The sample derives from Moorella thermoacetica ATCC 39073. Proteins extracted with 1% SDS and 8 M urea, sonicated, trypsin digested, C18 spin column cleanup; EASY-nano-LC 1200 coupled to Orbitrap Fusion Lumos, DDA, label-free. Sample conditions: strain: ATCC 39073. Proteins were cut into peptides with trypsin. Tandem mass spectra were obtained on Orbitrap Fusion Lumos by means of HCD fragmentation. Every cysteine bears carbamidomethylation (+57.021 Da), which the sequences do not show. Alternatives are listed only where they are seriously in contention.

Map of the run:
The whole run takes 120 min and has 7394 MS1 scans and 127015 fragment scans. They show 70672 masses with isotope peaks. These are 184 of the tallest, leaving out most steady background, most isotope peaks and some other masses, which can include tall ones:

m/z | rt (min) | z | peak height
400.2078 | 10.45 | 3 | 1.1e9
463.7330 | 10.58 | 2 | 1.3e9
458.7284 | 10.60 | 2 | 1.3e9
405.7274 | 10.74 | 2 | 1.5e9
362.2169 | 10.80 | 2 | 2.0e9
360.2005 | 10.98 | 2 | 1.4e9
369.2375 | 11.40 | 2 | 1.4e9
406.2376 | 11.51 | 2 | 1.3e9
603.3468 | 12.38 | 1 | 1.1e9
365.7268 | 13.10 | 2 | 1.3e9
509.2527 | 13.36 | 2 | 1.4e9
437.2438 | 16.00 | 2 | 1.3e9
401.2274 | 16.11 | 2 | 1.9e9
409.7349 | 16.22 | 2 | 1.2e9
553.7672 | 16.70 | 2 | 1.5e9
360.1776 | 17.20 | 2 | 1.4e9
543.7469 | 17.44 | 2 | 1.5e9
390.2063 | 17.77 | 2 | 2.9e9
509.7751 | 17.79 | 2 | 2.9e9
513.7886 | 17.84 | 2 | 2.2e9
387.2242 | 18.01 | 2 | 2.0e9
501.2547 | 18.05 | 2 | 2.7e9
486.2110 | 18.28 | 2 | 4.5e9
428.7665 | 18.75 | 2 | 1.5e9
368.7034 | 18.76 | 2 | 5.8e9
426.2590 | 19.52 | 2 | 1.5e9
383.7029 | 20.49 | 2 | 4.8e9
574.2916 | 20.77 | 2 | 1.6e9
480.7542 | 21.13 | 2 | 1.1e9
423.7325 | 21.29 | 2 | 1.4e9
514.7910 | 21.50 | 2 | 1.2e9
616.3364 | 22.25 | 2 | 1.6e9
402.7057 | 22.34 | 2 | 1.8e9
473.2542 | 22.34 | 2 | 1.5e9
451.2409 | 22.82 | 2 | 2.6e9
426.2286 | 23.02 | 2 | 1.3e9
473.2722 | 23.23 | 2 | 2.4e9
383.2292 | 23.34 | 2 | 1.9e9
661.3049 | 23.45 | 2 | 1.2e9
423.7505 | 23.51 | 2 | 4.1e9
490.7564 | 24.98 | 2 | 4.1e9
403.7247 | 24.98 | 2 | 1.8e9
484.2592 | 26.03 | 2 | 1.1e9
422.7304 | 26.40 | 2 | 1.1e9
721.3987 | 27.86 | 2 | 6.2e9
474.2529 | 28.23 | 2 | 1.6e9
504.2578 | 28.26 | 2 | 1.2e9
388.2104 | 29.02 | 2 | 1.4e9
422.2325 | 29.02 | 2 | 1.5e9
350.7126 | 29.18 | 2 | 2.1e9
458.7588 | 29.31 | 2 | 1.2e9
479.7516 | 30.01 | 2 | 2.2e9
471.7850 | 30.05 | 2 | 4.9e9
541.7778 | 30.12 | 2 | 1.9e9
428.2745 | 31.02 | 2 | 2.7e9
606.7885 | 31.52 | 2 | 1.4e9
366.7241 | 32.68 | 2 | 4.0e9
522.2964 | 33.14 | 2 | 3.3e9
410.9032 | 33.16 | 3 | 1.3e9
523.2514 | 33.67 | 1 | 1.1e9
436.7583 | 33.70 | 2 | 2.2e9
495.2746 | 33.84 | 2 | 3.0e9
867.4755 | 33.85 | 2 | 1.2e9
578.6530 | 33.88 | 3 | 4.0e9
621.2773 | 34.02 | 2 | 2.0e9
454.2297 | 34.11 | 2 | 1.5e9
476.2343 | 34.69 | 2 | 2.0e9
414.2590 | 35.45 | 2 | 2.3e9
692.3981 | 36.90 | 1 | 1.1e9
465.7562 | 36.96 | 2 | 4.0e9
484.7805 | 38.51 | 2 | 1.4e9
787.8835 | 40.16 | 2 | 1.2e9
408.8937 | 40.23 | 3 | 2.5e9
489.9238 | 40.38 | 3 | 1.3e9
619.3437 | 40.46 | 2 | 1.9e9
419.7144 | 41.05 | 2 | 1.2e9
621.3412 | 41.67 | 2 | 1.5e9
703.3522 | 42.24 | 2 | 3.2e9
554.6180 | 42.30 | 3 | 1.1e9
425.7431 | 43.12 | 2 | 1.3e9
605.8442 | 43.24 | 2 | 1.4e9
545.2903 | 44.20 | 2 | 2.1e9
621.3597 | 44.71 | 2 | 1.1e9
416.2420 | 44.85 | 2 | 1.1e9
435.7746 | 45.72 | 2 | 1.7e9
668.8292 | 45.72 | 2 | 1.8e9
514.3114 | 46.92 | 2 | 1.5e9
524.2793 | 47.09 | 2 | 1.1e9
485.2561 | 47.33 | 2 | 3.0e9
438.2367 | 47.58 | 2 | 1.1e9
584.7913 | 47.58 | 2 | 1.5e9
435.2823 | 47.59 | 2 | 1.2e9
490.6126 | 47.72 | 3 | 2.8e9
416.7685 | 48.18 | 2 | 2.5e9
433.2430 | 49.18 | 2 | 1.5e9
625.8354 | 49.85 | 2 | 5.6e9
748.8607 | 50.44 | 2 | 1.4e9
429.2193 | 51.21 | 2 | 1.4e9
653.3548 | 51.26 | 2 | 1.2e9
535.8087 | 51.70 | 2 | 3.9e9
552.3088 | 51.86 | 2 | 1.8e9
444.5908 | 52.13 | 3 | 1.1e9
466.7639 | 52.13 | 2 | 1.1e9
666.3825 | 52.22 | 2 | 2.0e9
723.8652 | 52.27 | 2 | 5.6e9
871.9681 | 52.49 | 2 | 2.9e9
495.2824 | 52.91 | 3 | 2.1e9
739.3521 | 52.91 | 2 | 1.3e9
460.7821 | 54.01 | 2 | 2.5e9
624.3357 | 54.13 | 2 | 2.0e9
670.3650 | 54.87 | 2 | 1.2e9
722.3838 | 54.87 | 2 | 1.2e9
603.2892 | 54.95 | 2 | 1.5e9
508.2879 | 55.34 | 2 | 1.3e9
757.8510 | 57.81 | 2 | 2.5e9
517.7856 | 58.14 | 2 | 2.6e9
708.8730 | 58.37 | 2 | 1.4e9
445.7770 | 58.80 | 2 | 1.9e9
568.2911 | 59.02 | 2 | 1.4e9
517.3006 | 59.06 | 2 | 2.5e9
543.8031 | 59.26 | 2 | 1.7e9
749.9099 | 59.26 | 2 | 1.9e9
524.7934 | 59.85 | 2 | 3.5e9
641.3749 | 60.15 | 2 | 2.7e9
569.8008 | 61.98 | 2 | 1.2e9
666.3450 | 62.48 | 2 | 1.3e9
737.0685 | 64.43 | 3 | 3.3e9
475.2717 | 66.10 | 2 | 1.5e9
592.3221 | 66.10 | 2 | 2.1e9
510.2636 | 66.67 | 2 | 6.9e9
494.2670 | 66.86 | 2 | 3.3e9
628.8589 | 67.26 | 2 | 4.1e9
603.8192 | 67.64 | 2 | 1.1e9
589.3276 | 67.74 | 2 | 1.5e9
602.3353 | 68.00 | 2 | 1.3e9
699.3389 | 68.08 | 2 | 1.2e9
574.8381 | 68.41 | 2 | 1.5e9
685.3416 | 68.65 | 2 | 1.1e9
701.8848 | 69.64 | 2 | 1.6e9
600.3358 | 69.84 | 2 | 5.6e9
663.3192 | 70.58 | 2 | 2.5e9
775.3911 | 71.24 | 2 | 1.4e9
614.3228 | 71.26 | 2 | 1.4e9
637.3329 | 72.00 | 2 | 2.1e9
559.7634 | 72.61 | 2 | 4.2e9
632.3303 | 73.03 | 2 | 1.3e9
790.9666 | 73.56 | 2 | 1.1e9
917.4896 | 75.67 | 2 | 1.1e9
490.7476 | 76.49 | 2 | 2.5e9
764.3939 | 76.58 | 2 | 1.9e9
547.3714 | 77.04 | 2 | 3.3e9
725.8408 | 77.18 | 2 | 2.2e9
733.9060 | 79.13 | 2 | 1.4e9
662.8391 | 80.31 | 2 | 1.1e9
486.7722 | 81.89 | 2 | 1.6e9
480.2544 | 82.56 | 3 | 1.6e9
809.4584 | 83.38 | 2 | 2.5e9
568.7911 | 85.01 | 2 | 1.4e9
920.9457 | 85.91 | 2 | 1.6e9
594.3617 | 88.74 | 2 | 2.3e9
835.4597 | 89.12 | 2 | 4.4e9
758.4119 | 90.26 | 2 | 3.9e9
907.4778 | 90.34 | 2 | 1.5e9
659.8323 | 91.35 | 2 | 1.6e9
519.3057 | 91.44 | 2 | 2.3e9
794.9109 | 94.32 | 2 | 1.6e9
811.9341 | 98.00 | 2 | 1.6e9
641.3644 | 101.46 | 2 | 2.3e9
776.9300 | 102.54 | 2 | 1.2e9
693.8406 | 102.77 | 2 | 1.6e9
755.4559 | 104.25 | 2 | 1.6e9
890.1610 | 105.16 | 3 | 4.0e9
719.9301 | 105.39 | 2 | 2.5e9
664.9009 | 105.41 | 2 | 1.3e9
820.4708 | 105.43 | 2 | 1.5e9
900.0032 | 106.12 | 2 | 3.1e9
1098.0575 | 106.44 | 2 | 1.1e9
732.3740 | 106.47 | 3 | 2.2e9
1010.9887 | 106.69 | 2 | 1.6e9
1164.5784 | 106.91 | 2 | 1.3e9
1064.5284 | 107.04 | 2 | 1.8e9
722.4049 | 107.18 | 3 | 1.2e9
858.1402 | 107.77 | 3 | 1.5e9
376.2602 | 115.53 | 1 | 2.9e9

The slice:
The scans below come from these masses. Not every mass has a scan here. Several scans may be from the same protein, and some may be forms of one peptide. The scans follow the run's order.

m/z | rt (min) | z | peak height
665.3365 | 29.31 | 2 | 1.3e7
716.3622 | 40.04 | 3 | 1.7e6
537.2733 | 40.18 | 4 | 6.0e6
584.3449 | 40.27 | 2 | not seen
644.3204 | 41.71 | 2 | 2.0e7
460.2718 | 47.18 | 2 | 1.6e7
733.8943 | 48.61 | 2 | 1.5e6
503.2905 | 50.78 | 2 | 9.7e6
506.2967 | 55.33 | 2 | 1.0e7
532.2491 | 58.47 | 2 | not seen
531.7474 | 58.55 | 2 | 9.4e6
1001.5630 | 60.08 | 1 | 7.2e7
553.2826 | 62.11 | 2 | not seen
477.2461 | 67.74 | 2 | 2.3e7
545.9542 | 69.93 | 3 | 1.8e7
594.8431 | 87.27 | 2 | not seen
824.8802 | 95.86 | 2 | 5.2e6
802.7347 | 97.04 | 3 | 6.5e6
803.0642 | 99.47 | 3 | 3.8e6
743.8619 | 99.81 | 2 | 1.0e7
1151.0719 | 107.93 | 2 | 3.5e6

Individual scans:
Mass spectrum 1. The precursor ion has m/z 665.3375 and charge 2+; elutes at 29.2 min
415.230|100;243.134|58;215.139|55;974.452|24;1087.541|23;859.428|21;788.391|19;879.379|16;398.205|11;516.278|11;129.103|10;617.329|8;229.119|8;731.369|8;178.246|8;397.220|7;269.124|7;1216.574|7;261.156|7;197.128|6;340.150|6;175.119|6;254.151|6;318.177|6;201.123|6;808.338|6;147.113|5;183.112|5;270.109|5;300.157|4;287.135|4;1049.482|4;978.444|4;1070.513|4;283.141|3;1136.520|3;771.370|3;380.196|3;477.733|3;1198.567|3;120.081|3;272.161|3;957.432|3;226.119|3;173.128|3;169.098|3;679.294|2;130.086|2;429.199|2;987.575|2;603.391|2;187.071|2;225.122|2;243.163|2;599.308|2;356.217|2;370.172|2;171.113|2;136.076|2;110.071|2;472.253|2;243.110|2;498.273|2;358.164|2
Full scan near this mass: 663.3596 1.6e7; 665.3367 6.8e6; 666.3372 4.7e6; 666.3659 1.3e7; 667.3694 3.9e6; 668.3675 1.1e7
Peak identities: 147.113 y1 +K; 261.156 y2 +N; 318.177 y3 +G; 415.230 y4 +P; 516.278 y5 +T; 617.329 y6 +T; 731.369 y7 +N; 788.391 y8 +G; 859.428 y9 +A; 974.452 y10 +D; 1087.541 y11 +L; 1216.574 y12 +E; 243.134 b2 +IE; 356.217 b3 +L; 599.308 b6 +DAG; 129.103 y1-H2O; 130.086 y1-NH3; 397.220 y4-H2O; 398.205 y4-NH3; 498.273 y5-H2O; 300.157 y6-H2O++; 771.370 y8-NH3; 957.432 y10-NH3; 1070.513 y11-NH3; 1198.567 y12-H2O; 225.122 b2-H2O; 215.139 a2; 187.071 internal DA; 201.123 internal LD-CO; 229.119 internal LD; 243.110 internal AGN; 269.124 internal PGN; 340.150 internal ELD-H2O; 358.164 internal ELD; 370.172 internal TPGN; 429.199 internal ELDA
Peptide matches: {"IELDAGNTTPGNK": "99%"}
From: Amylo-alpha-1,6-glucosidase (Moth_1366, Q2RIR0)

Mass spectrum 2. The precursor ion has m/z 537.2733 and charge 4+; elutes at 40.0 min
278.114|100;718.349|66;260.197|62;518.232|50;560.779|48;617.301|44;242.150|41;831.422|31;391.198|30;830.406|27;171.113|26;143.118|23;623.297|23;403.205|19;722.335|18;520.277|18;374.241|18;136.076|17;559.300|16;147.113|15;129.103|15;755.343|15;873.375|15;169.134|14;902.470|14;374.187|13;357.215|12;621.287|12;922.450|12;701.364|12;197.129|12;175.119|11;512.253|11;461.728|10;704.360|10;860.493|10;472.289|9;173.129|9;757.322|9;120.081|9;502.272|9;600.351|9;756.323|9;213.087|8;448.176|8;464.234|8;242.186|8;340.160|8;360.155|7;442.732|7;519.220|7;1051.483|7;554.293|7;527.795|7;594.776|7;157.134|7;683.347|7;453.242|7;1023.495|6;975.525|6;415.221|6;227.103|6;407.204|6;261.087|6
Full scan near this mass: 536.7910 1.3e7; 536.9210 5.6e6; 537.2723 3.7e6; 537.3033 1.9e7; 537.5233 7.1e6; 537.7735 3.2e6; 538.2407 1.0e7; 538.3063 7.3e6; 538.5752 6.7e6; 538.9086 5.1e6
Peak identities: 175.119 y1 +R; 621.287 y5; 722.335 y6 +T; 922.450 y8 +SI; 461.728 y8++; 1023.495 y9 +T; 512.253 y9++; 560.779 y10++ +P; 374.187 y10+++; 340.160 b3 +TTH; 453.242 b4 +I; 554.293 b5 +T; 701.364 b6 +F; 830.406 b7 +E; 464.234 b8++ +P; 683.347 b6-H2O; 120.081 F immonium
Peptide matches: {"TTHITFEPVPTSITGHHDR": "99%"}
From: Amylo-alpha-1,6-glucosidase (Moth_1366, Q2RIR0)
Probably co-isolated: GLALTVDGNGR, charge 2, m/z 536.79; its peaks: 171.113 b2; 242.150 b3; 403.205 y4; 518.232 y5; 617.301 y6; 718.349 y7; 902.470 y9

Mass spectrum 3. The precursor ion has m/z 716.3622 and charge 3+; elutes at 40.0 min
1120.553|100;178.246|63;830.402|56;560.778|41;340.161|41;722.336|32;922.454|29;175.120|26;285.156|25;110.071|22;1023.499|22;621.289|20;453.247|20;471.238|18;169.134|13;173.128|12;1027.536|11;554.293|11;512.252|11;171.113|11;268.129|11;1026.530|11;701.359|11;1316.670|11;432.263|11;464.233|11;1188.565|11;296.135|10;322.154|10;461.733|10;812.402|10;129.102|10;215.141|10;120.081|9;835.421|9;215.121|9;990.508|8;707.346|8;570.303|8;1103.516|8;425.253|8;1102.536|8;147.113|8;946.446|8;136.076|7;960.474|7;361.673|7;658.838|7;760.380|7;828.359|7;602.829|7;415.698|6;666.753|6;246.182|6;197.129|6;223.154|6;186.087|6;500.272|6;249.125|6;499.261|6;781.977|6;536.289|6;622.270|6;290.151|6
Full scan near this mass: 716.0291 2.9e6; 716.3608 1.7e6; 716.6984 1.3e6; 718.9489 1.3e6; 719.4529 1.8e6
Peak identities: 175.120 y1 +R; 290.151 y2 +D; 621.289 y5 +GHH; 722.336 y6 +T; 361.673 y6++; 835.421 y7 +I; 922.454 y8 +S; 461.733 y8++; 1023.499 y9 +T; 512.252 y9++; 1120.553 y10 +P; 560.778 y10++; 1316.670 y12 +PV; 658.838 y12++; 340.161 b3 +TTH; 453.247 b4 +I; 554.293 b5 +T; 701.359 b6 +F; 830.402 b7 +E; 415.698 b7++; 464.233 b8++ +P; 1026.530 b9 +V; 1102.536 y10-H2O; 1103.516 y10-NH3; 322.154 b3-H2O; 536.289 b5-H2O; 812.402 b7-H2O; 425.253 a4; 169.134 internal PV-CO; 197.129 internal PV; 215.141 internal IT; 249.125 internal TF; 296.135 internal TGH; 500.272 internal PTSIT; 110.071 H immonium; 120.081 F immonium; 1027.536 b9 isotope
Peptide matches: {"TTHITFEPVPTSITGHHDR via the M+1 peak": "99%"}
From: Amylo-alpha-1,6-glucosidase (Moth_1366, Q2RIR0)

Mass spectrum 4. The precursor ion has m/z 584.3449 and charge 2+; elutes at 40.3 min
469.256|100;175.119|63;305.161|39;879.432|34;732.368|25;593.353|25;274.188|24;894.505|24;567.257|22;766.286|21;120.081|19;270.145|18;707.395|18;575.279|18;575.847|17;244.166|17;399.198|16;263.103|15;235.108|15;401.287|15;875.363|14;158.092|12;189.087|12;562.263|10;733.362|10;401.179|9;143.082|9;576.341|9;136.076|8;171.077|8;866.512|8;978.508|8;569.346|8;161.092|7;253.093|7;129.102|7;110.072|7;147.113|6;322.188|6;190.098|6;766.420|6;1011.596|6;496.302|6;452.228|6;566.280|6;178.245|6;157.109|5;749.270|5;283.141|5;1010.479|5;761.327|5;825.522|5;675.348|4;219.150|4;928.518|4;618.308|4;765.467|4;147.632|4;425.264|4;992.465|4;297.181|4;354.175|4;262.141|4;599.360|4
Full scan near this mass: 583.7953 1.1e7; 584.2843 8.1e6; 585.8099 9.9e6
Peak identities: 175.119 y1 +R; 274.188 y2 +V; 599.360 y5 +PVE; 825.522 y7 +LL; 1011.596 y9 +GE; 569.346 b5; 765.467 b7 +PV; 894.505 b8 +E; 157.109 y1-H2O; 158.092 y1-NH3; 866.512 a8
Peptide matches: {"RGELLPVEVR": "99%"}
From: Amylo-alpha-1,6-glucosidase (Moth_1366, Q2RIR0)
Probably co-isolated: STVFGLYHDK, charge 2, m/z 583.80; its peaks: 147.113 y1; 189.087 b2; 262.141 y2; 399.198 y3; 562.263 y4; 675.348 y5; 732.368 y6; 978.508 y8

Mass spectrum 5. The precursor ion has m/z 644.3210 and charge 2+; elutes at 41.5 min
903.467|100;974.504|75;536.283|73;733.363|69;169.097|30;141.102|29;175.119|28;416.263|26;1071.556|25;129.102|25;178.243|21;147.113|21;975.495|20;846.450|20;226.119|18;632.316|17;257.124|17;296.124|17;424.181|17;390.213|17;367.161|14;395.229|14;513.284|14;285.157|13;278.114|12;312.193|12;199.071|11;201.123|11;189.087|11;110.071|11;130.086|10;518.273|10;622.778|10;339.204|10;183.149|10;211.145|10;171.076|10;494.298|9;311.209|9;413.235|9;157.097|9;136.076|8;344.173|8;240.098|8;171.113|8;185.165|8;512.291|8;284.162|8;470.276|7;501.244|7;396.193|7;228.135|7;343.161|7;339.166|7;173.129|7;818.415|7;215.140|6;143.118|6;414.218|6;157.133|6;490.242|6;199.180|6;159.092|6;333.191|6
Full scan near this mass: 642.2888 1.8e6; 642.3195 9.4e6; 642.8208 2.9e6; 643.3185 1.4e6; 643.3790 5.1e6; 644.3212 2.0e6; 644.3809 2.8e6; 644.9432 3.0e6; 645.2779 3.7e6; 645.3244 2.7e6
Peak identities: 147.113 y1 +K; 333.191 y2 +W; 390.213 y3 +G; 518.273 y4 +Q; 632.316 y5 +N; 733.363 y6 +T; 846.450 y7 +L; 903.467 y8 +G; 974.504 y9 +A; 1071.556 y10 +P; 536.283 y10++; 129.102 y1-H2O; 130.086 y1-NH3; 501.244 y4-NH3; 199.071 b2-H2O; 296.124 b3-H2O; 367.161 b4-H2O; 424.181 b5-H2O; 189.087 a2; 141.102 internal PA-CO; 143.118 internal GL-CO; 169.097 internal PA; 171.113 internal GL; 215.140 internal LT; 226.119 internal PAG; 339.204 internal PAGL; 159.092 W immonium
Peptide matches: {"ESPAGLTNQGWK": "99%"}
From: Amylo-alpha-1,6-glucosidase (Moth_1366, Q2RIR0)

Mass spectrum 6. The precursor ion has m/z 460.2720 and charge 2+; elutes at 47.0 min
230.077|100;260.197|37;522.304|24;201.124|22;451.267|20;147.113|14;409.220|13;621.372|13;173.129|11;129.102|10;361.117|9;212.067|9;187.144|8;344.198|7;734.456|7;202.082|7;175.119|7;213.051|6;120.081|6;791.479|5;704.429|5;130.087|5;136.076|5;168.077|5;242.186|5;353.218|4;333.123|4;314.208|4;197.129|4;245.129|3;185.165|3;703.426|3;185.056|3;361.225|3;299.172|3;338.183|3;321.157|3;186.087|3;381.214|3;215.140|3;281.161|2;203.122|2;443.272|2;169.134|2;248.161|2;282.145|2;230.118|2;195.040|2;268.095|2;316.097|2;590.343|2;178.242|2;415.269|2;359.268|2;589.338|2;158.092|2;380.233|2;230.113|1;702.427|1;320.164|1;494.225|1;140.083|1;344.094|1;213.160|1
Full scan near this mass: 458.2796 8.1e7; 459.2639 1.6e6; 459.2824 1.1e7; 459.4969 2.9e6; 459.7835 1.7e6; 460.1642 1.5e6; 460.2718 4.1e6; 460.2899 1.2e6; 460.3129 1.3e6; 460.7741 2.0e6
Peak identities: 175.119 y1 +R; 338.183 y2 +Y; 409.220 y3 +A; 522.304 y4 +L; 621.372 y5 +V; 734.456 y6 +L; 791.479 y7 +G; 186.087 b2 +QG; 299.172 b3 +L; 321.157 y2-NH3; 168.077 b2-H2O; 281.161 b3-H2O; 282.145 b3-NH3; 380.233 b4-H2O; 381.214 b4-NH3; 158.092 a2; 451.267 prec-H2O++; 136.076 Y immonium
Peptide matches: {"QGLVLAYR": "99%"}
From: Amylo-alpha-1,6-glucosidase (Moth_1366, Q2RIR0)

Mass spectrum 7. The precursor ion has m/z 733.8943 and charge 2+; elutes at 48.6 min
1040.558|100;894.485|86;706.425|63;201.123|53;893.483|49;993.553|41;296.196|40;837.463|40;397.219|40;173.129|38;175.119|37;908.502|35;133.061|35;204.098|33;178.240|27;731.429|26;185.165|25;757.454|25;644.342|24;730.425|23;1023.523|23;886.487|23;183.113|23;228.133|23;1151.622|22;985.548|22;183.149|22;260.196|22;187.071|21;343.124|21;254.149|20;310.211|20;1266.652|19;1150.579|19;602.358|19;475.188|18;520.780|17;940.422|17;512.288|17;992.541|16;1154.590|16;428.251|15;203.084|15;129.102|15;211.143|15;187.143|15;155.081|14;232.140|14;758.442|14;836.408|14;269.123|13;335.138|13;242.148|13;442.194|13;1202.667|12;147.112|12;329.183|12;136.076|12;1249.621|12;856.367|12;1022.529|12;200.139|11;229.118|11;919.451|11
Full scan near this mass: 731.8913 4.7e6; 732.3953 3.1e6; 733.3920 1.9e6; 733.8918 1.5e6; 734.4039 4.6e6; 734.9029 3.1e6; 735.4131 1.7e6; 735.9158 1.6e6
Peak identities: 175.119 y1 +R; 232.140 y2 +G; 602.358 y6; 730.425 y7 +Q; 893.483 y8 +Y; 201.123 b2 +LS; 183.113 b2-H2O; 173.129 a2; 136.076 Y immonium; 731.429 y7 isotope; 894.485 y8 isotope
Peptide matches: {"LSDGTVYQGTVIGR via the M+1 peak": "80%", "another sequence or form": "20%"}
From: Peptidase S1 and S6, chymotrypsin/Hap (Moth_0500, Q2RL59), if the peptide is right

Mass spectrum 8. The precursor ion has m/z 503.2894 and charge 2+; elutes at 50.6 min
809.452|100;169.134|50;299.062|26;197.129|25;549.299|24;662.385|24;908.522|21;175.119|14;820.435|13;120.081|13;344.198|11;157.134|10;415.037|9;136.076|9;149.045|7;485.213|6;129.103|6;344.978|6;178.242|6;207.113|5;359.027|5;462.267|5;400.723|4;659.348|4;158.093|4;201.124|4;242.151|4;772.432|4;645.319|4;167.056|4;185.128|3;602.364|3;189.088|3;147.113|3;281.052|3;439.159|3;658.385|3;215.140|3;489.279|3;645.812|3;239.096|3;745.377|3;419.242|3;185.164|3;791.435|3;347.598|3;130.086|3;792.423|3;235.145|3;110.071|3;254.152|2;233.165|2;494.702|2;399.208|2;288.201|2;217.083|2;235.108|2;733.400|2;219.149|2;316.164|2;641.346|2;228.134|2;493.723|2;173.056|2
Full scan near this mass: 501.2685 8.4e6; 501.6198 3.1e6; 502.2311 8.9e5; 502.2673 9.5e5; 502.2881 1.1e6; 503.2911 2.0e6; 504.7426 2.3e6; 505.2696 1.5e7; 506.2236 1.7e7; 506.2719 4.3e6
Peak identities: 175.119 y1 +R; 288.201 y2 +I; 462.267 y4 +SS; 549.299 y5 +S; 662.385 y6 +L; 809.452 y7 +F; 908.522 y8 +V; 197.129 b2 +PV; 344.198 b3 +F; 158.093 y1-NH3; 791.435 y7-H2O; 792.423 y7-NH3; 169.134 a2; 201.124 internal LS; 120.081 F immonium
Peptide matches: {"PVFLSSSIR": "99%"}
From: Amylo-alpha-1,6-glucosidase (Moth_1366, Q2RIR0)

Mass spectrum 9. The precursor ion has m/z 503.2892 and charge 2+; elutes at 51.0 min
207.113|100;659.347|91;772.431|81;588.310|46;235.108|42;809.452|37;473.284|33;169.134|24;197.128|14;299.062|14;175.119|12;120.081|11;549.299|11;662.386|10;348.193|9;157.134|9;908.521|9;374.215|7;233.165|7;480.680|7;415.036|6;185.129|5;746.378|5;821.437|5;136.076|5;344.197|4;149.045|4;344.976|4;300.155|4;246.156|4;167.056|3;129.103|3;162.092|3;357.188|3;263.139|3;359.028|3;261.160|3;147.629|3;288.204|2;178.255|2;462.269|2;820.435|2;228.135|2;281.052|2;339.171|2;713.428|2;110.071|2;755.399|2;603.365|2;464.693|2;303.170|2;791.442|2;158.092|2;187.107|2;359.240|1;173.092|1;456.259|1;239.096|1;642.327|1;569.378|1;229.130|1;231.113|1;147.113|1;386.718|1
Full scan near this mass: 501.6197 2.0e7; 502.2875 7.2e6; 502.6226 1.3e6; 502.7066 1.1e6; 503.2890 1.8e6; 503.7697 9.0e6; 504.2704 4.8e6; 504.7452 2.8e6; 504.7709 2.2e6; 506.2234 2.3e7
Same precursor as scan 8 and at about the same time. The peaks in common include scan 8's b3, y1, y2, y4, y5, y6, y7 and y8.
Peak identities: 175.119 y1 +R; 288.204 y2 +I; 462.269 y4 +SS; 549.299 y5 +S; 662.386 y6 +L; 809.452 y7 +F; 908.521 y8 +V; 197.128 b2 +PV; 344.197 b3 +F; 158.092 y1-NH3; 791.442 y7-H2O; 169.134 a2; 348.193 internal FLS; 120.081 F immonium
Peptide matches: {"PVFLSSSIR": "99%"}
From: Amylo-alpha-1,6-glucosidase (Moth_1366, Q2RIR0)

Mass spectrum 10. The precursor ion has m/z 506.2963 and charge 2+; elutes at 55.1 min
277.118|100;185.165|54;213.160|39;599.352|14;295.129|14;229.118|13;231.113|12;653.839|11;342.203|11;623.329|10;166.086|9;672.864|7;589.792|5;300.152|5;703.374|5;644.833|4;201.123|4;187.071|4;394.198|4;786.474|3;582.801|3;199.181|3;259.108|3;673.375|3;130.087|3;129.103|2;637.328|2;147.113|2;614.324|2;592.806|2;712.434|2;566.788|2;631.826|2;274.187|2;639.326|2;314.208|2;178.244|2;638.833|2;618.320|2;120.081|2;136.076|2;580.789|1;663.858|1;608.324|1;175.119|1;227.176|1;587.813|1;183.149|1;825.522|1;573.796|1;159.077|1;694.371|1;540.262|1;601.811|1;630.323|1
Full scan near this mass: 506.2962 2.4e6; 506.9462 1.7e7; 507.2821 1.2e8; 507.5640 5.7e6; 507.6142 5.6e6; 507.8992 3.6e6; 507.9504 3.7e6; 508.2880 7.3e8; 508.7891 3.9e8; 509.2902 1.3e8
Relative to scan 4, this peptide measures about 156.10 Da lighter. Recurring here: that scan's y1, y2, y5 and y7.
Peak identities: 175.119 y1 +R; 274.187 y2 +V; 599.352 y5 +PVE; 712.434 y6 +L; 825.522 y7 +L; 187.071 b2 +GE; 300.152 b3 +L; 159.077 a2
Peptide matches: {"GELLPVEVR": "90%"}
From: Amylo-alpha-1,6-glucosidase (Moth_1366, Q2RIR0)

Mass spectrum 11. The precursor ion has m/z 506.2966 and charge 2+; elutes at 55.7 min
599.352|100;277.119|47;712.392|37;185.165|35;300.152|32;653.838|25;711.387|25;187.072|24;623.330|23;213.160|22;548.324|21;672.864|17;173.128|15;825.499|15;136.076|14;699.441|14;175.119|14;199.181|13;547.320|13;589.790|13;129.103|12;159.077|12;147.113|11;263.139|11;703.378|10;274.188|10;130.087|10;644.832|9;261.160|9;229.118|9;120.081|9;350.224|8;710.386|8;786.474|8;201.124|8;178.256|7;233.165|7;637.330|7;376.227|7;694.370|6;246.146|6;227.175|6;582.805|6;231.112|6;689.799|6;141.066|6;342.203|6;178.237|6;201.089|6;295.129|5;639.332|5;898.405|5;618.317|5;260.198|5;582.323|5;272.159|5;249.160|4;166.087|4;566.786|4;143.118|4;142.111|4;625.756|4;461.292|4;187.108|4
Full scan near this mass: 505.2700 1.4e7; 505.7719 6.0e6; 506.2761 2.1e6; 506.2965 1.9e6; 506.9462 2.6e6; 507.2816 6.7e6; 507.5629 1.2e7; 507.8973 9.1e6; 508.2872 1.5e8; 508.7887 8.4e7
Same precursor as scan 10. The peaks in common include that scan's b2, b3, y1, y2 and y5.
Peak identities: 175.119 y1 +R; 274.188 y2 +V; 599.352 y5 +PVE; 187.072 b2 +GE; 300.152 b3 +L; 582.323 y5-NH3; 159.077 a2; 272.159 a3
Peptide matches: {"GELLPVEVR": "95%"}
From: Amylo-alpha-1,6-glucosidase (Moth_1366, Q2RIR0)

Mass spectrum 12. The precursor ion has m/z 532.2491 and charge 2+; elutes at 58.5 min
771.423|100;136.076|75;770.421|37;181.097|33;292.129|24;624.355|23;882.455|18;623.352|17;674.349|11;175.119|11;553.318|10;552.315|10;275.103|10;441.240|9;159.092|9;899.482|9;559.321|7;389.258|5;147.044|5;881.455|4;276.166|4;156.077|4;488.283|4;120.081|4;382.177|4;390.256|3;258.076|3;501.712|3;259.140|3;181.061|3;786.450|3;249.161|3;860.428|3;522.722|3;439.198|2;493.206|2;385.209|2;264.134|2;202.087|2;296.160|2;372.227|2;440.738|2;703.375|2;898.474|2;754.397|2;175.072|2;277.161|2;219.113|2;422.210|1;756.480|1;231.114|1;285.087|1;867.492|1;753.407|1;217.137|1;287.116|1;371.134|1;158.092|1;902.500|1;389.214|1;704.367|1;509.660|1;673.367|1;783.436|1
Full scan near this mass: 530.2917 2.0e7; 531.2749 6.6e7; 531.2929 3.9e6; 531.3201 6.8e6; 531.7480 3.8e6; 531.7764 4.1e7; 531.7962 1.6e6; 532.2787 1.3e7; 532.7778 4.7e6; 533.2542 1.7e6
Peak identities: 175.119 y1 +R; 389.214 y3 +VD; 488.283 y4 +V; 559.321 y5 +A; 674.349 y6 +D; 860.428 y7 +W; 158.092 y1-NH3; 371.134 b3-H2O; 175.072 a2; 159.092 W immonium
Peptide matches: {"DSWDAVVDR via the M+1 peak": "90%"}
From: Amylo-alpha-1,6-glucosidase (Moth_1366, Q2RIR0)

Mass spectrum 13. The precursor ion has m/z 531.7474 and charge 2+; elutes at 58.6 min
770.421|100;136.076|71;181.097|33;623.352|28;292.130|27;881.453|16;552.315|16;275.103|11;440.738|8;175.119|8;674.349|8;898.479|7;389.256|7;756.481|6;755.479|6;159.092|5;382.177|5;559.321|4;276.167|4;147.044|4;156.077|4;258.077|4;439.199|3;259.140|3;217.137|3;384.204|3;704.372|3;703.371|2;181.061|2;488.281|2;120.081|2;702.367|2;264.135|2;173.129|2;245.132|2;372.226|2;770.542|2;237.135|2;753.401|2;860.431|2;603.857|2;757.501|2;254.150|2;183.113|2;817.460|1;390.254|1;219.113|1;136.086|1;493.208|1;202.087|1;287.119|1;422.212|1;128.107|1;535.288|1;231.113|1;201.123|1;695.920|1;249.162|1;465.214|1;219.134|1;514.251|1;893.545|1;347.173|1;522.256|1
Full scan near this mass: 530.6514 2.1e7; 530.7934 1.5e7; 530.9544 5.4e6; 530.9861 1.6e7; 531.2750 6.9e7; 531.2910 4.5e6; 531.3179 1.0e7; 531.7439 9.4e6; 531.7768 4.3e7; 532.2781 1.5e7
Peak identities: 175.119 y1 +R; 488.281 y4 +VVD; 559.321 y5 +A; 674.349 y6 +D; 860.431 y7 +W; 159.092 W immonium
Peptide matches: {"DSWDAVVDR": "90%"}
From: Amylo-alpha-1,6-glucosidase (Moth_1366, Q2RIR0)
Probably co-isolated: YQFAYITR, charge 2, m/z 531.27; its peaks: 276.167 y2; 292.130 b2; 439.199 b3; 552.315 y4; 623.352 y5; 770.421 y6; 898.479 y7

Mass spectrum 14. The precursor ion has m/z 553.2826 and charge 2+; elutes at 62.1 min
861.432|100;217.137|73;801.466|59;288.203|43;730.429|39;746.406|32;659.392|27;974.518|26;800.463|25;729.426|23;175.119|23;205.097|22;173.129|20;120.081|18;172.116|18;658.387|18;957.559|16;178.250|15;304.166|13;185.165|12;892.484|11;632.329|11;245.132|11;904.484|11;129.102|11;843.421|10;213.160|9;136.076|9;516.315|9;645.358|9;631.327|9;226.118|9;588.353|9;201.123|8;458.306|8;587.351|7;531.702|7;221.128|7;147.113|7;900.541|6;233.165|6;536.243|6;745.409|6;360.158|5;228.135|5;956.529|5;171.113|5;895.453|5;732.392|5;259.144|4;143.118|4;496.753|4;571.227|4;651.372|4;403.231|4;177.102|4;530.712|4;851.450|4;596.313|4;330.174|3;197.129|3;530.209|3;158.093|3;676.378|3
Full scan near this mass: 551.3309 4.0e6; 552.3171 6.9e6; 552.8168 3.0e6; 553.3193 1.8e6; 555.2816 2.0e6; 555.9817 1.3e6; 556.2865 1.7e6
Peak identities: 175.119 y1 +R; 288.203 y2 +L; 403.231 y3 +D; 516.315 y4 +L; 645.358 y5 +E; 746.406 y6 +T; 861.432 y7 +D; 974.518 y8 +L; 245.132 b2 +ML; 360.158 b3 +D; 158.093 y1-NH3; 843.421 y7-H2O; 217.137 a2
Peptide matches: {"MLDTELDLR": "99%"}
From: Amylo-alpha-1,6-glucosidase (Moth_1366, Q2RIR0)
Probably co-isolated: FGVAAAELAVR, charge 2, m/z 552.31; its peaks: 205.097 b2; 304.166 b3; 458.306 y4; 587.351 y5; 658.387 y6; 729.426 y7; 800.463 y8

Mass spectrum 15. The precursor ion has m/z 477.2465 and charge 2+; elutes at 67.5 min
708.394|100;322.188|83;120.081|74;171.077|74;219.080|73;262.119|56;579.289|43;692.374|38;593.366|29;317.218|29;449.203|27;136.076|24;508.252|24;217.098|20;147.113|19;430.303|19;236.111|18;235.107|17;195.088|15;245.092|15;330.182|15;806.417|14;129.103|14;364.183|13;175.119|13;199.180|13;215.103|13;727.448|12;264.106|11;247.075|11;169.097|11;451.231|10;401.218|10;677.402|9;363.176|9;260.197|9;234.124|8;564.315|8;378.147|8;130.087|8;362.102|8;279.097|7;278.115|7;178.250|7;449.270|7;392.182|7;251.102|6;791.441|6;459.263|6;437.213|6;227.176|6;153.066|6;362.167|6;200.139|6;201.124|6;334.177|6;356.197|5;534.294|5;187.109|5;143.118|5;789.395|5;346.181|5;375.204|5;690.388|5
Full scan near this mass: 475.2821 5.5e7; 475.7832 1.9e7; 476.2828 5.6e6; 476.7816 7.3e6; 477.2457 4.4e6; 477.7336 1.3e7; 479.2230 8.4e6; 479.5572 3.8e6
Peak identities: 175.119 y1 +R; 322.188 y2 +F; 437.213 y3 +D; 508.252 y4 +A; 579.289 y5 +A; 692.374 y6 +L; 806.417 y7 +N; 262.119 b2 +FN; 375.204 b3 +L; 789.395 y7-NH3; 245.092 b2-NH3; 234.124 a2; 120.081 F immonium
Peptide matches: {"FNLAADFR": "99%"}
From: Amylo-alpha-1,6-glucosidase (Moth_1366, Q2RIR0)
Probably co-isolated: DMDYLGIK, charge 2, m/z 477.73; its peaks: 147.113 y1; 247.075 b2; 260.197 y2; 317.218 y3; 362.102 b3; 430.303 y4; 593.366 y5; 708.394 y6

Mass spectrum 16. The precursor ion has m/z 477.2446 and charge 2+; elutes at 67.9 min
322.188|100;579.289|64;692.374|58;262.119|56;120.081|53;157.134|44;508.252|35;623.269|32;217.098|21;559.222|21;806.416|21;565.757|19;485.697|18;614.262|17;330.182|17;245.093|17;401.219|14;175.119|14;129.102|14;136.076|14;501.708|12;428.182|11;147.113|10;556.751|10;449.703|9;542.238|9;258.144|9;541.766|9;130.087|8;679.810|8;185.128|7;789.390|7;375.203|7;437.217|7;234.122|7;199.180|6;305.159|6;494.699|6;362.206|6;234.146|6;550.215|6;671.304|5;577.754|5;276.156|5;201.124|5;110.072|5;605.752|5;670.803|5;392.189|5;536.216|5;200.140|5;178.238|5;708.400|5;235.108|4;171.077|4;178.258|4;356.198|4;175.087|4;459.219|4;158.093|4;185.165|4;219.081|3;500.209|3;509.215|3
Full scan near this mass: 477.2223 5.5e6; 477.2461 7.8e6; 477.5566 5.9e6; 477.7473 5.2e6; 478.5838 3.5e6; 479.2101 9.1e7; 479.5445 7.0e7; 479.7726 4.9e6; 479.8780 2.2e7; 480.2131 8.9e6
Same precursor as scan 15 and at about the same time. Recurring here: scan 15's b3, y1, y2, y3, y4, y5, y6 and y7.
Peak identities: 175.119 y1 +R; 322.188 y2 +F; 437.217 y3 +D; 508.252 y4 +A; 579.289 y5 +A; 692.374 y6 +L; 806.416 y7 +N; 262.119 b2 +FN; 375.203 b3 +L; 158.093 y1-NH3; 305.159 y2-NH3; 789.390 y7-NH3; 245.093 b2-NH3; 234.122 a2; 157.134 internal LA-CO; 185.128 internal LA; 120.081 F immonium
Peptide matches: {"FNLAADFR": "99%"}
From: Amylo-alpha-1,6-glucosidase (Moth_1366, Q2RIR0)

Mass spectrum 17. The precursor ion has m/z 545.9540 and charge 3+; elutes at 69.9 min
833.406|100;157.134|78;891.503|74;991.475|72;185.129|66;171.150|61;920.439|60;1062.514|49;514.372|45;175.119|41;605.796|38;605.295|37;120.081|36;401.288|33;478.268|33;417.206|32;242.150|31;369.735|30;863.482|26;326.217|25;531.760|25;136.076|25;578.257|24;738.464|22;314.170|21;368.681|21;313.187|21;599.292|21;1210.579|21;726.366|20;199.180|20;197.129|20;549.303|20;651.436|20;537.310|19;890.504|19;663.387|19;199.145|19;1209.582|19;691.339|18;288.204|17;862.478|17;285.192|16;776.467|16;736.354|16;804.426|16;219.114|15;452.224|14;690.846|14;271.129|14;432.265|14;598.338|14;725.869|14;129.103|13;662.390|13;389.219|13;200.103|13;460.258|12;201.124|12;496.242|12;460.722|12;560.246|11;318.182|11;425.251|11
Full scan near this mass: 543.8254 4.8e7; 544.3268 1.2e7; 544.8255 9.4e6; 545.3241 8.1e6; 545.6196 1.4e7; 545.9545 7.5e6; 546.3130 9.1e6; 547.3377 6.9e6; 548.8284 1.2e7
Peak identities: 175.119 y1 +R; 452.224 y3 +NY; 599.292 y4 +F; 736.354 y5 +H; 368.681 y5++; 833.406 y6 +P; 417.206 y6++; 920.439 y7 +S; 460.722 y7++; 991.475 y8 +A; 496.242 y8++; 1062.514 y9 +A; 531.760 y9++; 1209.582 y10 +F; 605.295 y10++; 725.869 y13++ +AGL; 185.129 b2 +LA; 313.187 b4 +AG; 157.134 a2; 285.192 a4; 200.103 internal AAG; 219.114 internal FA; 242.150 internal AGL; 318.182 internal GLF; 389.219 internal AGLF; 120.081 F immonium; 136.076 Y immonium; 605.796 y10++ isotope; 726.366 y13++ isotope; 1210.579 y10 isotope
Peptide matches: {"LAAGLFAASPHFNYR via the M+1 peak": "99%"}
From: Amylo-alpha-1,6-glucosidase (Moth_1366, Q2RIR0)

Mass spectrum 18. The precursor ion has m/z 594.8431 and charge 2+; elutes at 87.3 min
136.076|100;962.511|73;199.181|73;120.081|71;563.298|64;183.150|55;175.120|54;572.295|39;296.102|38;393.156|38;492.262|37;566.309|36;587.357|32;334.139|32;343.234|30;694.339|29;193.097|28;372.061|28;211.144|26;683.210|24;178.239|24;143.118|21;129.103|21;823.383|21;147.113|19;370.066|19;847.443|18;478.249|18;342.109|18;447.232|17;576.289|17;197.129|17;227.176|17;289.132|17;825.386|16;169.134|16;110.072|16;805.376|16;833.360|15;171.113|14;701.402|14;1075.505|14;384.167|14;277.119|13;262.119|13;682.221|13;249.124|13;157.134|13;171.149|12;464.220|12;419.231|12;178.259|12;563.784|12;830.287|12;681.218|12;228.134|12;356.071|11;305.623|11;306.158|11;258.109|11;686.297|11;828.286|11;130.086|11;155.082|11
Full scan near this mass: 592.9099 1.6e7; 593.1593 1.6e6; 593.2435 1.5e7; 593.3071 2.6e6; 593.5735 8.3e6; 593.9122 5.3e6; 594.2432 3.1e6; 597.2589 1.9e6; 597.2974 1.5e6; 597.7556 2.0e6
Peak identities: 147.113 y1 +K; 343.234 y3 +PV; 587.357 y5 +PF; 701.402 y6 +N; 962.511 y8 +NF; 227.176 b2 +LI; 129.103 y1-H2O; 130.086 y1-NH3; 199.181 a2; 120.081 F immonium
Peptide matches: {"LINFNPFPVK": "99%"}
From: Amylo-alpha-1,6-glucosidase (Moth_1366, Q2RIR0)

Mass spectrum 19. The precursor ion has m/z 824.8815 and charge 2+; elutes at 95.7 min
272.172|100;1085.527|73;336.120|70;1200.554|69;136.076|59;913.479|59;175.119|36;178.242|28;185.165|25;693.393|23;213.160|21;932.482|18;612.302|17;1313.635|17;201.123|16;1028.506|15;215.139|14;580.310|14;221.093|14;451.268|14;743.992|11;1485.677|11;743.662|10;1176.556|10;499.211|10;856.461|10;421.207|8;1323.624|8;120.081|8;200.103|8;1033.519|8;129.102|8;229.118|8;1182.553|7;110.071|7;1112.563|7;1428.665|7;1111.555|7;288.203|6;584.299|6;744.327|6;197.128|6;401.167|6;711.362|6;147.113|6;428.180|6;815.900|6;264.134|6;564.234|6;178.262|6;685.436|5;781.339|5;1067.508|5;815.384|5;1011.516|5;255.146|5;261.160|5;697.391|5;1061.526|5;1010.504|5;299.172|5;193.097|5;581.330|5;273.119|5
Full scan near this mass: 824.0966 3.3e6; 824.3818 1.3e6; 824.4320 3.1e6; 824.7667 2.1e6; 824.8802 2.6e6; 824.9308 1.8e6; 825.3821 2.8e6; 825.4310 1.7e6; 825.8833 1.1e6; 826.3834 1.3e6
Peak identities: 175.119 y1 +R; 288.203 y2 +L; 451.268 y3 +Y; 580.310 y4 +E; 693.393 y5 +L; 856.461 y6 +Y; 913.479 y7 +G; 1028.506 y8 +D; 1085.527 y9 +G; 1200.554 y10 +D; 1313.635 y11 +L; 1428.665 y12 +D; 1485.677 y13 +G; 221.093 b2 +YG; 336.120 b3 +D; 564.234 b5 +LD; 1010.504 y8-H2O; 1067.508 y9-H2O; 1182.553 y10-H2O; 193.097 a2; 201.123 internal DL-CO; 229.118 internal DL; 401.167 internal GDLD; 136.076 Y immonium; 1011.516 y8-H2O isotope
Peptide matches: {"YGDLDGDGYLEYLR": "99%"}
From: Amylo-alpha-1,6-glucosidase (Moth_1366, Q2RIR0)
Probably co-isolated: VIIFDEPTAYLDPR, charge 2, m/z 824.93; its peaks: 213.160 b2; 272.172 y2; 932.482 y8; 1061.526 y9; 1176.556 y10; 1323.624 y11

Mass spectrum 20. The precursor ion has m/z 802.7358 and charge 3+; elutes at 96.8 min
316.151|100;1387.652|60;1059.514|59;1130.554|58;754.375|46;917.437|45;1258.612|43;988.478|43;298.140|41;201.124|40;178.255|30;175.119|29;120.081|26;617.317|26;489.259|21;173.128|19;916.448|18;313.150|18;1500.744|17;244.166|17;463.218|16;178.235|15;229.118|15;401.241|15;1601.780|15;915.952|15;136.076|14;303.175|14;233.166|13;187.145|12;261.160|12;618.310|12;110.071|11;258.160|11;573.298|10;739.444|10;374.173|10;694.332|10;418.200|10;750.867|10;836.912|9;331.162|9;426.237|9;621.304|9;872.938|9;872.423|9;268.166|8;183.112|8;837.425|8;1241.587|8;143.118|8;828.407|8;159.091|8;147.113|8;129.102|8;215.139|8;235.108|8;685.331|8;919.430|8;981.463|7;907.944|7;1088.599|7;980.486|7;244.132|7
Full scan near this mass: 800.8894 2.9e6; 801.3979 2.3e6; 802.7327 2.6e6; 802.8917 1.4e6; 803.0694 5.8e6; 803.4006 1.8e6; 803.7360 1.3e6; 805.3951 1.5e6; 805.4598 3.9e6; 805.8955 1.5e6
Peak identities: 175.119 y1 +R; 303.175 y2 +Q; 489.259 y3 +W; 617.317 y4 +Q; 754.375 y5 +H; 917.437 y6 +Y; 988.478 y7 +A; 1059.514 y8 +A; 1130.554 y9 +A; 1258.612 y10 +Q; 1387.652 y11 +E; 694.332 y11++; 1500.744 y12 +I; 750.867 y12++; 1601.780 y13 +T; 836.912 y14++ +A; 872.423 y15++ +A; 915.952 y16++ +S; 201.124 b2 +IS; 316.151 b3 +D; 1241.587 y10-NH3; 621.304 y10-NH3++; 685.331 y11-H2O++; 828.407 y14-NH3++; 980.486 y17-H2O++; 183.112 b2-H2O; 298.140 b3-H2O; 173.128 a2; 187.145 internal TI-CO; 215.139 internal TI; 229.118 internal DL; 233.166 internal LF-CO; 235.108 internal FS; 261.160 internal LF; 331.162 internal SAAT; 463.218 internal SDLF; 110.071 H immonium; 120.081 F immonium; 136.076 Y immonium; 159.091 W immonium; 916.448 y16++ isotope
Peptide matches: {"ISDLFSAATIEQAAAYHQWQR": "99%"}
From: Amylo-alpha-1,6-glucosidase (Moth_1366, Q2RIR0)

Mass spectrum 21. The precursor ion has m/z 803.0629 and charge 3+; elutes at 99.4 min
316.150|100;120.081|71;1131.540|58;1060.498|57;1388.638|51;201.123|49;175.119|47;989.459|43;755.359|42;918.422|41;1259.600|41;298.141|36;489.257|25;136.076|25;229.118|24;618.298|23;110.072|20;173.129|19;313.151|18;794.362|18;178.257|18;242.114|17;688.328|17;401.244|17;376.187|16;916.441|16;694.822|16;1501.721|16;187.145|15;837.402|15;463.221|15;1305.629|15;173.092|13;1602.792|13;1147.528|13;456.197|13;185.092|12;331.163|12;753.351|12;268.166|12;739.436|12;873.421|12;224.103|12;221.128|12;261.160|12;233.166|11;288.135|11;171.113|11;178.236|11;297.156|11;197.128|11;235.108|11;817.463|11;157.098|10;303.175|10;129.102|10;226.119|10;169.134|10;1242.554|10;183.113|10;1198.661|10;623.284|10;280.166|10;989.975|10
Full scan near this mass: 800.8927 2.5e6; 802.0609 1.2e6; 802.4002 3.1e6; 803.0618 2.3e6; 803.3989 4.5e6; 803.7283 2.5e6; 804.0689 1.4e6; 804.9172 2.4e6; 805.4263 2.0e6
Against scan 20, this peptide measures about 0.98 Da heavier. Recurring here: that scan's b2, b3, y1, y2 and y3. Shifted by that mass: scan 20's y4 to 618.298, y5 to 755.359, y6 to 918.422, y7 to 989.459, y8 to 1060.498.
Peak identities: 175.119 y1 +R; 303.175 y2 +Q; 489.257 y3 +W; 618.298 y4 +Q[Deamidated]; 755.359 y5 +H; 918.422 y6 +Y; 989.459 y7 +A; 1060.498 y8 +A; 1131.540 y9 +A; 1259.600 y10 +Q; 1388.638 y11 +E; 694.822 y11++; 1501.721 y12 +I; 837.402 y14++ +AT; 916.441 y16++ +SA; 989.975 y17++ +F; 201.123 b2 +IS; 316.150 b3 +D; 183.113 b2-H2O; 298.141 b3-H2O; 173.129 a2; 173.092 internal AT; 229.118 internal DL; 233.166 internal LF-CO; 235.108 internal FS; 261.160 internal LF; 331.163 internal SAAT; 376.187 internal DLF; 463.221 internal SDLF; 110.072 H immonium; 120.081 F immonium; 136.076 Y immonium
Peptide matches: {"ISDLFSAATIEQAAAYHQ[Deamidated]WQR": "98%"}
From: Amylo-alpha-1,6-glucosidase (Moth_1366, Q2RIR0)

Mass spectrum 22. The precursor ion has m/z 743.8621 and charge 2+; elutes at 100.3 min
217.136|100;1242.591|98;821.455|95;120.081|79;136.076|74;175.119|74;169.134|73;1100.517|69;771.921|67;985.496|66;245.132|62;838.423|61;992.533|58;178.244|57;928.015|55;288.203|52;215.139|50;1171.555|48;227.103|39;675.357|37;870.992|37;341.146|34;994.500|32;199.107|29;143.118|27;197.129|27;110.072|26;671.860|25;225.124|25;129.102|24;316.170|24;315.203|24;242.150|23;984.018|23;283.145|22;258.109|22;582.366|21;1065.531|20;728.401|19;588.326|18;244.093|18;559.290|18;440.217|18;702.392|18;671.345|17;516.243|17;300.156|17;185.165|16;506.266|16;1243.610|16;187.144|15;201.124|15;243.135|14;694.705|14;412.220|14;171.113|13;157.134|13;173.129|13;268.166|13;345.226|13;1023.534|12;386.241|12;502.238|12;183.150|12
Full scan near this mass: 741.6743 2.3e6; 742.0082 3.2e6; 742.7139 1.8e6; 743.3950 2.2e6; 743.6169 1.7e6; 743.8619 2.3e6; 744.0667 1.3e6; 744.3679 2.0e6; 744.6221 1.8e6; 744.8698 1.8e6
Peak identities: 175.119 y1 +R; 288.203 y2 +I; 345.226 y3 +G; 588.326 y5 +GW; 675.357 y6 +S; 838.423 y7 +Y; 985.496 y8 +F; 1100.517 y9 +D; 1171.555 y10 +A; 1242.591 y11 +A; 245.132 b2 +LM; 316.170 b3 +A; 502.238 b5 +AD; 217.136 a2; 143.118 internal GI-CO; 171.113 internal GI; 258.109 internal AAD; 120.081 F immonium; 136.076 Y immonium
Peptide matches: {"LMAADFYSGWGIR": "99%"}
From: Amylo-alpha-1,6-glucosidase (Moth_1366, Q2RIR0)

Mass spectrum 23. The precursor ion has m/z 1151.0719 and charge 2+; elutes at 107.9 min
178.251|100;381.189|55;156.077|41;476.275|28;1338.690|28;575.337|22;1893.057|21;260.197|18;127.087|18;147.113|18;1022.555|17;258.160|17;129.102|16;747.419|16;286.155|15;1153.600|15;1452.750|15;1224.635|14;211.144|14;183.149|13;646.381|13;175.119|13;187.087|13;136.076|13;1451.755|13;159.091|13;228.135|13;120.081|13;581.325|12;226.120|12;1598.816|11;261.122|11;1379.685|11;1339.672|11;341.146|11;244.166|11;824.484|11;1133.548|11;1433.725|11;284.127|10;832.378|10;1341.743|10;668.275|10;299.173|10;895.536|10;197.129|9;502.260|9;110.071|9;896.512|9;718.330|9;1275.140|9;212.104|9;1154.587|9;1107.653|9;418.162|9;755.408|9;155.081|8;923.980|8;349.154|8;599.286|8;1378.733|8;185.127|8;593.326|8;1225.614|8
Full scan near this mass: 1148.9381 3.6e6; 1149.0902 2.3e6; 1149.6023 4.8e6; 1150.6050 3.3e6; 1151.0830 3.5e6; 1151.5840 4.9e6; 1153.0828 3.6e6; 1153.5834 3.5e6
Peak identities: 147.113 y1 +K; 260.197 y2 +L; 476.275 y4 +TD; 575.337 y5 +V; 646.381 y6 +A; 747.419 y7 +T; 1022.555 y9 +FQ; 1153.600 y10 +M; 1224.635 y11 +A; 1338.690 y12 +N; 1451.755 y13 +I; 1598.816 y14 +F; 286.155 b2 +VW; 129.102 y1-H2O; 1433.725 y13-H2O; 832.378 b7-H2O; 258.160 a2; 299.173 internal INA; 349.154 internal NSF; 120.081 F immonium; 159.091 W immonium; 1452.750 y13 isotope
Peptide matches: {"VWTDNSFINAMFQTAVTDLK": "90%"}
From: Amylo-alpha-1,6-glucosidase (Moth_1366, Q2RIR0)

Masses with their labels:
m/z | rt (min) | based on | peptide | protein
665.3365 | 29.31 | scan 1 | IELDAGNTTPGNK | Amylo-alpha-1,6-glucosidase (Q2RIR0)
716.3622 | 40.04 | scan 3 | TTHITFEPVPTSITGHHDR via the M+1 peak | Amylo-alpha-1,6-glucosidase (Q2RIR0)
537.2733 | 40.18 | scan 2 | TTHITFEPVPTSITGHHDR | Amylo-alpha-1,6-glucosidase (Q2RIR0)
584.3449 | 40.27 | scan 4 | RGELLPVEVR | Amylo-alpha-1,6-glucosidase (Q2RIR0)
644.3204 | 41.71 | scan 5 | ESPAGLTNQGWK | Amylo-alpha-1,6-glucosidase (Q2RIR0)
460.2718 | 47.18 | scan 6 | QGLVLAYR | Amylo-alpha-1,6-glucosidase (Q2RIR0)
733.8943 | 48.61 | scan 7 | LSDGTVYQGTVIGR via the M+1 peak (uncertain) | Peptidase S1 and S6, chymotrypsin/Hap (Q2RL59), if the peptide is right
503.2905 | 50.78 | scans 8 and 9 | PVFLSSSIR | Amylo-alpha-1,6-glucosidase (Q2RIR0)
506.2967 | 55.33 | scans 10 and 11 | GELLPVEVR | Amylo-alpha-1,6-glucosidase (Q2RIR0)
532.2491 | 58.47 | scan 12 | DSWDAVVDR via the M+1 peak | Amylo-alpha-1,6-glucosidase (Q2RIR0)
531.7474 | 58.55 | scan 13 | DSWDAVVDR | Amylo-alpha-1,6-glucosidase (Q2RIR0)
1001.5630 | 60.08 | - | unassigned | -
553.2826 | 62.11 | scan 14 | MLDTELDLR | Amylo-alpha-1,6-glucosidase (Q2RIR0)
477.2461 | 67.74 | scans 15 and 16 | FNLAADFR | Amylo-alpha-1,6-glucosidase (Q2RIR0)
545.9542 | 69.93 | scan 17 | LAAGLFAASPHFNYR via the M+1 peak | Amylo-alpha-1,6-glucosidase (Q2RIR0)
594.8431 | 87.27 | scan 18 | LINFNPFPVK | Amylo-alpha-1,6-glucosidase (Q2RIR0)
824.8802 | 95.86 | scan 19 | YGDLDGDGYLEYLR | Amylo-alpha-1,6-glucosidase (Q2RIR0)
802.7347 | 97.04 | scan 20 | ISDLFSAATIEQAAAYHQWQR | Amylo-alpha-1,6-glucosidase (Q2RIR0)
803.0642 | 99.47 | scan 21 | ISDLFSAATIEQAAAYHQ[Deamidated]WQR | Amylo-alpha-1,6-glucosidase (Q2RIR0)
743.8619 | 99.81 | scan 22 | LMAADFYSGWGIR | Amylo-alpha-1,6-glucosidase (Q2RIR0)
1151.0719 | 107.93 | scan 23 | VWTDNSFINAMFQTAVTDLK | Amylo-alpha-1,6-glucosidase (Q2RIR0)

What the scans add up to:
- Scans 1, 2, 3, 4, 5, 6, 8, 9, 10, 11, 12, 13, 14, 15, 16, 17, 18, 19, 20, 21, 22 and 23: 16 peptides of Amylo-alpha-1,6-glucosidase (Moth_1366, Q2RIR0). These scans cover residues 1-9, 67-75, 120-129, 134-141, 154-163, 165-172, 180-198, 219-252, 257-276, 409-443, 546-558 and 601-615 of its 720 residues.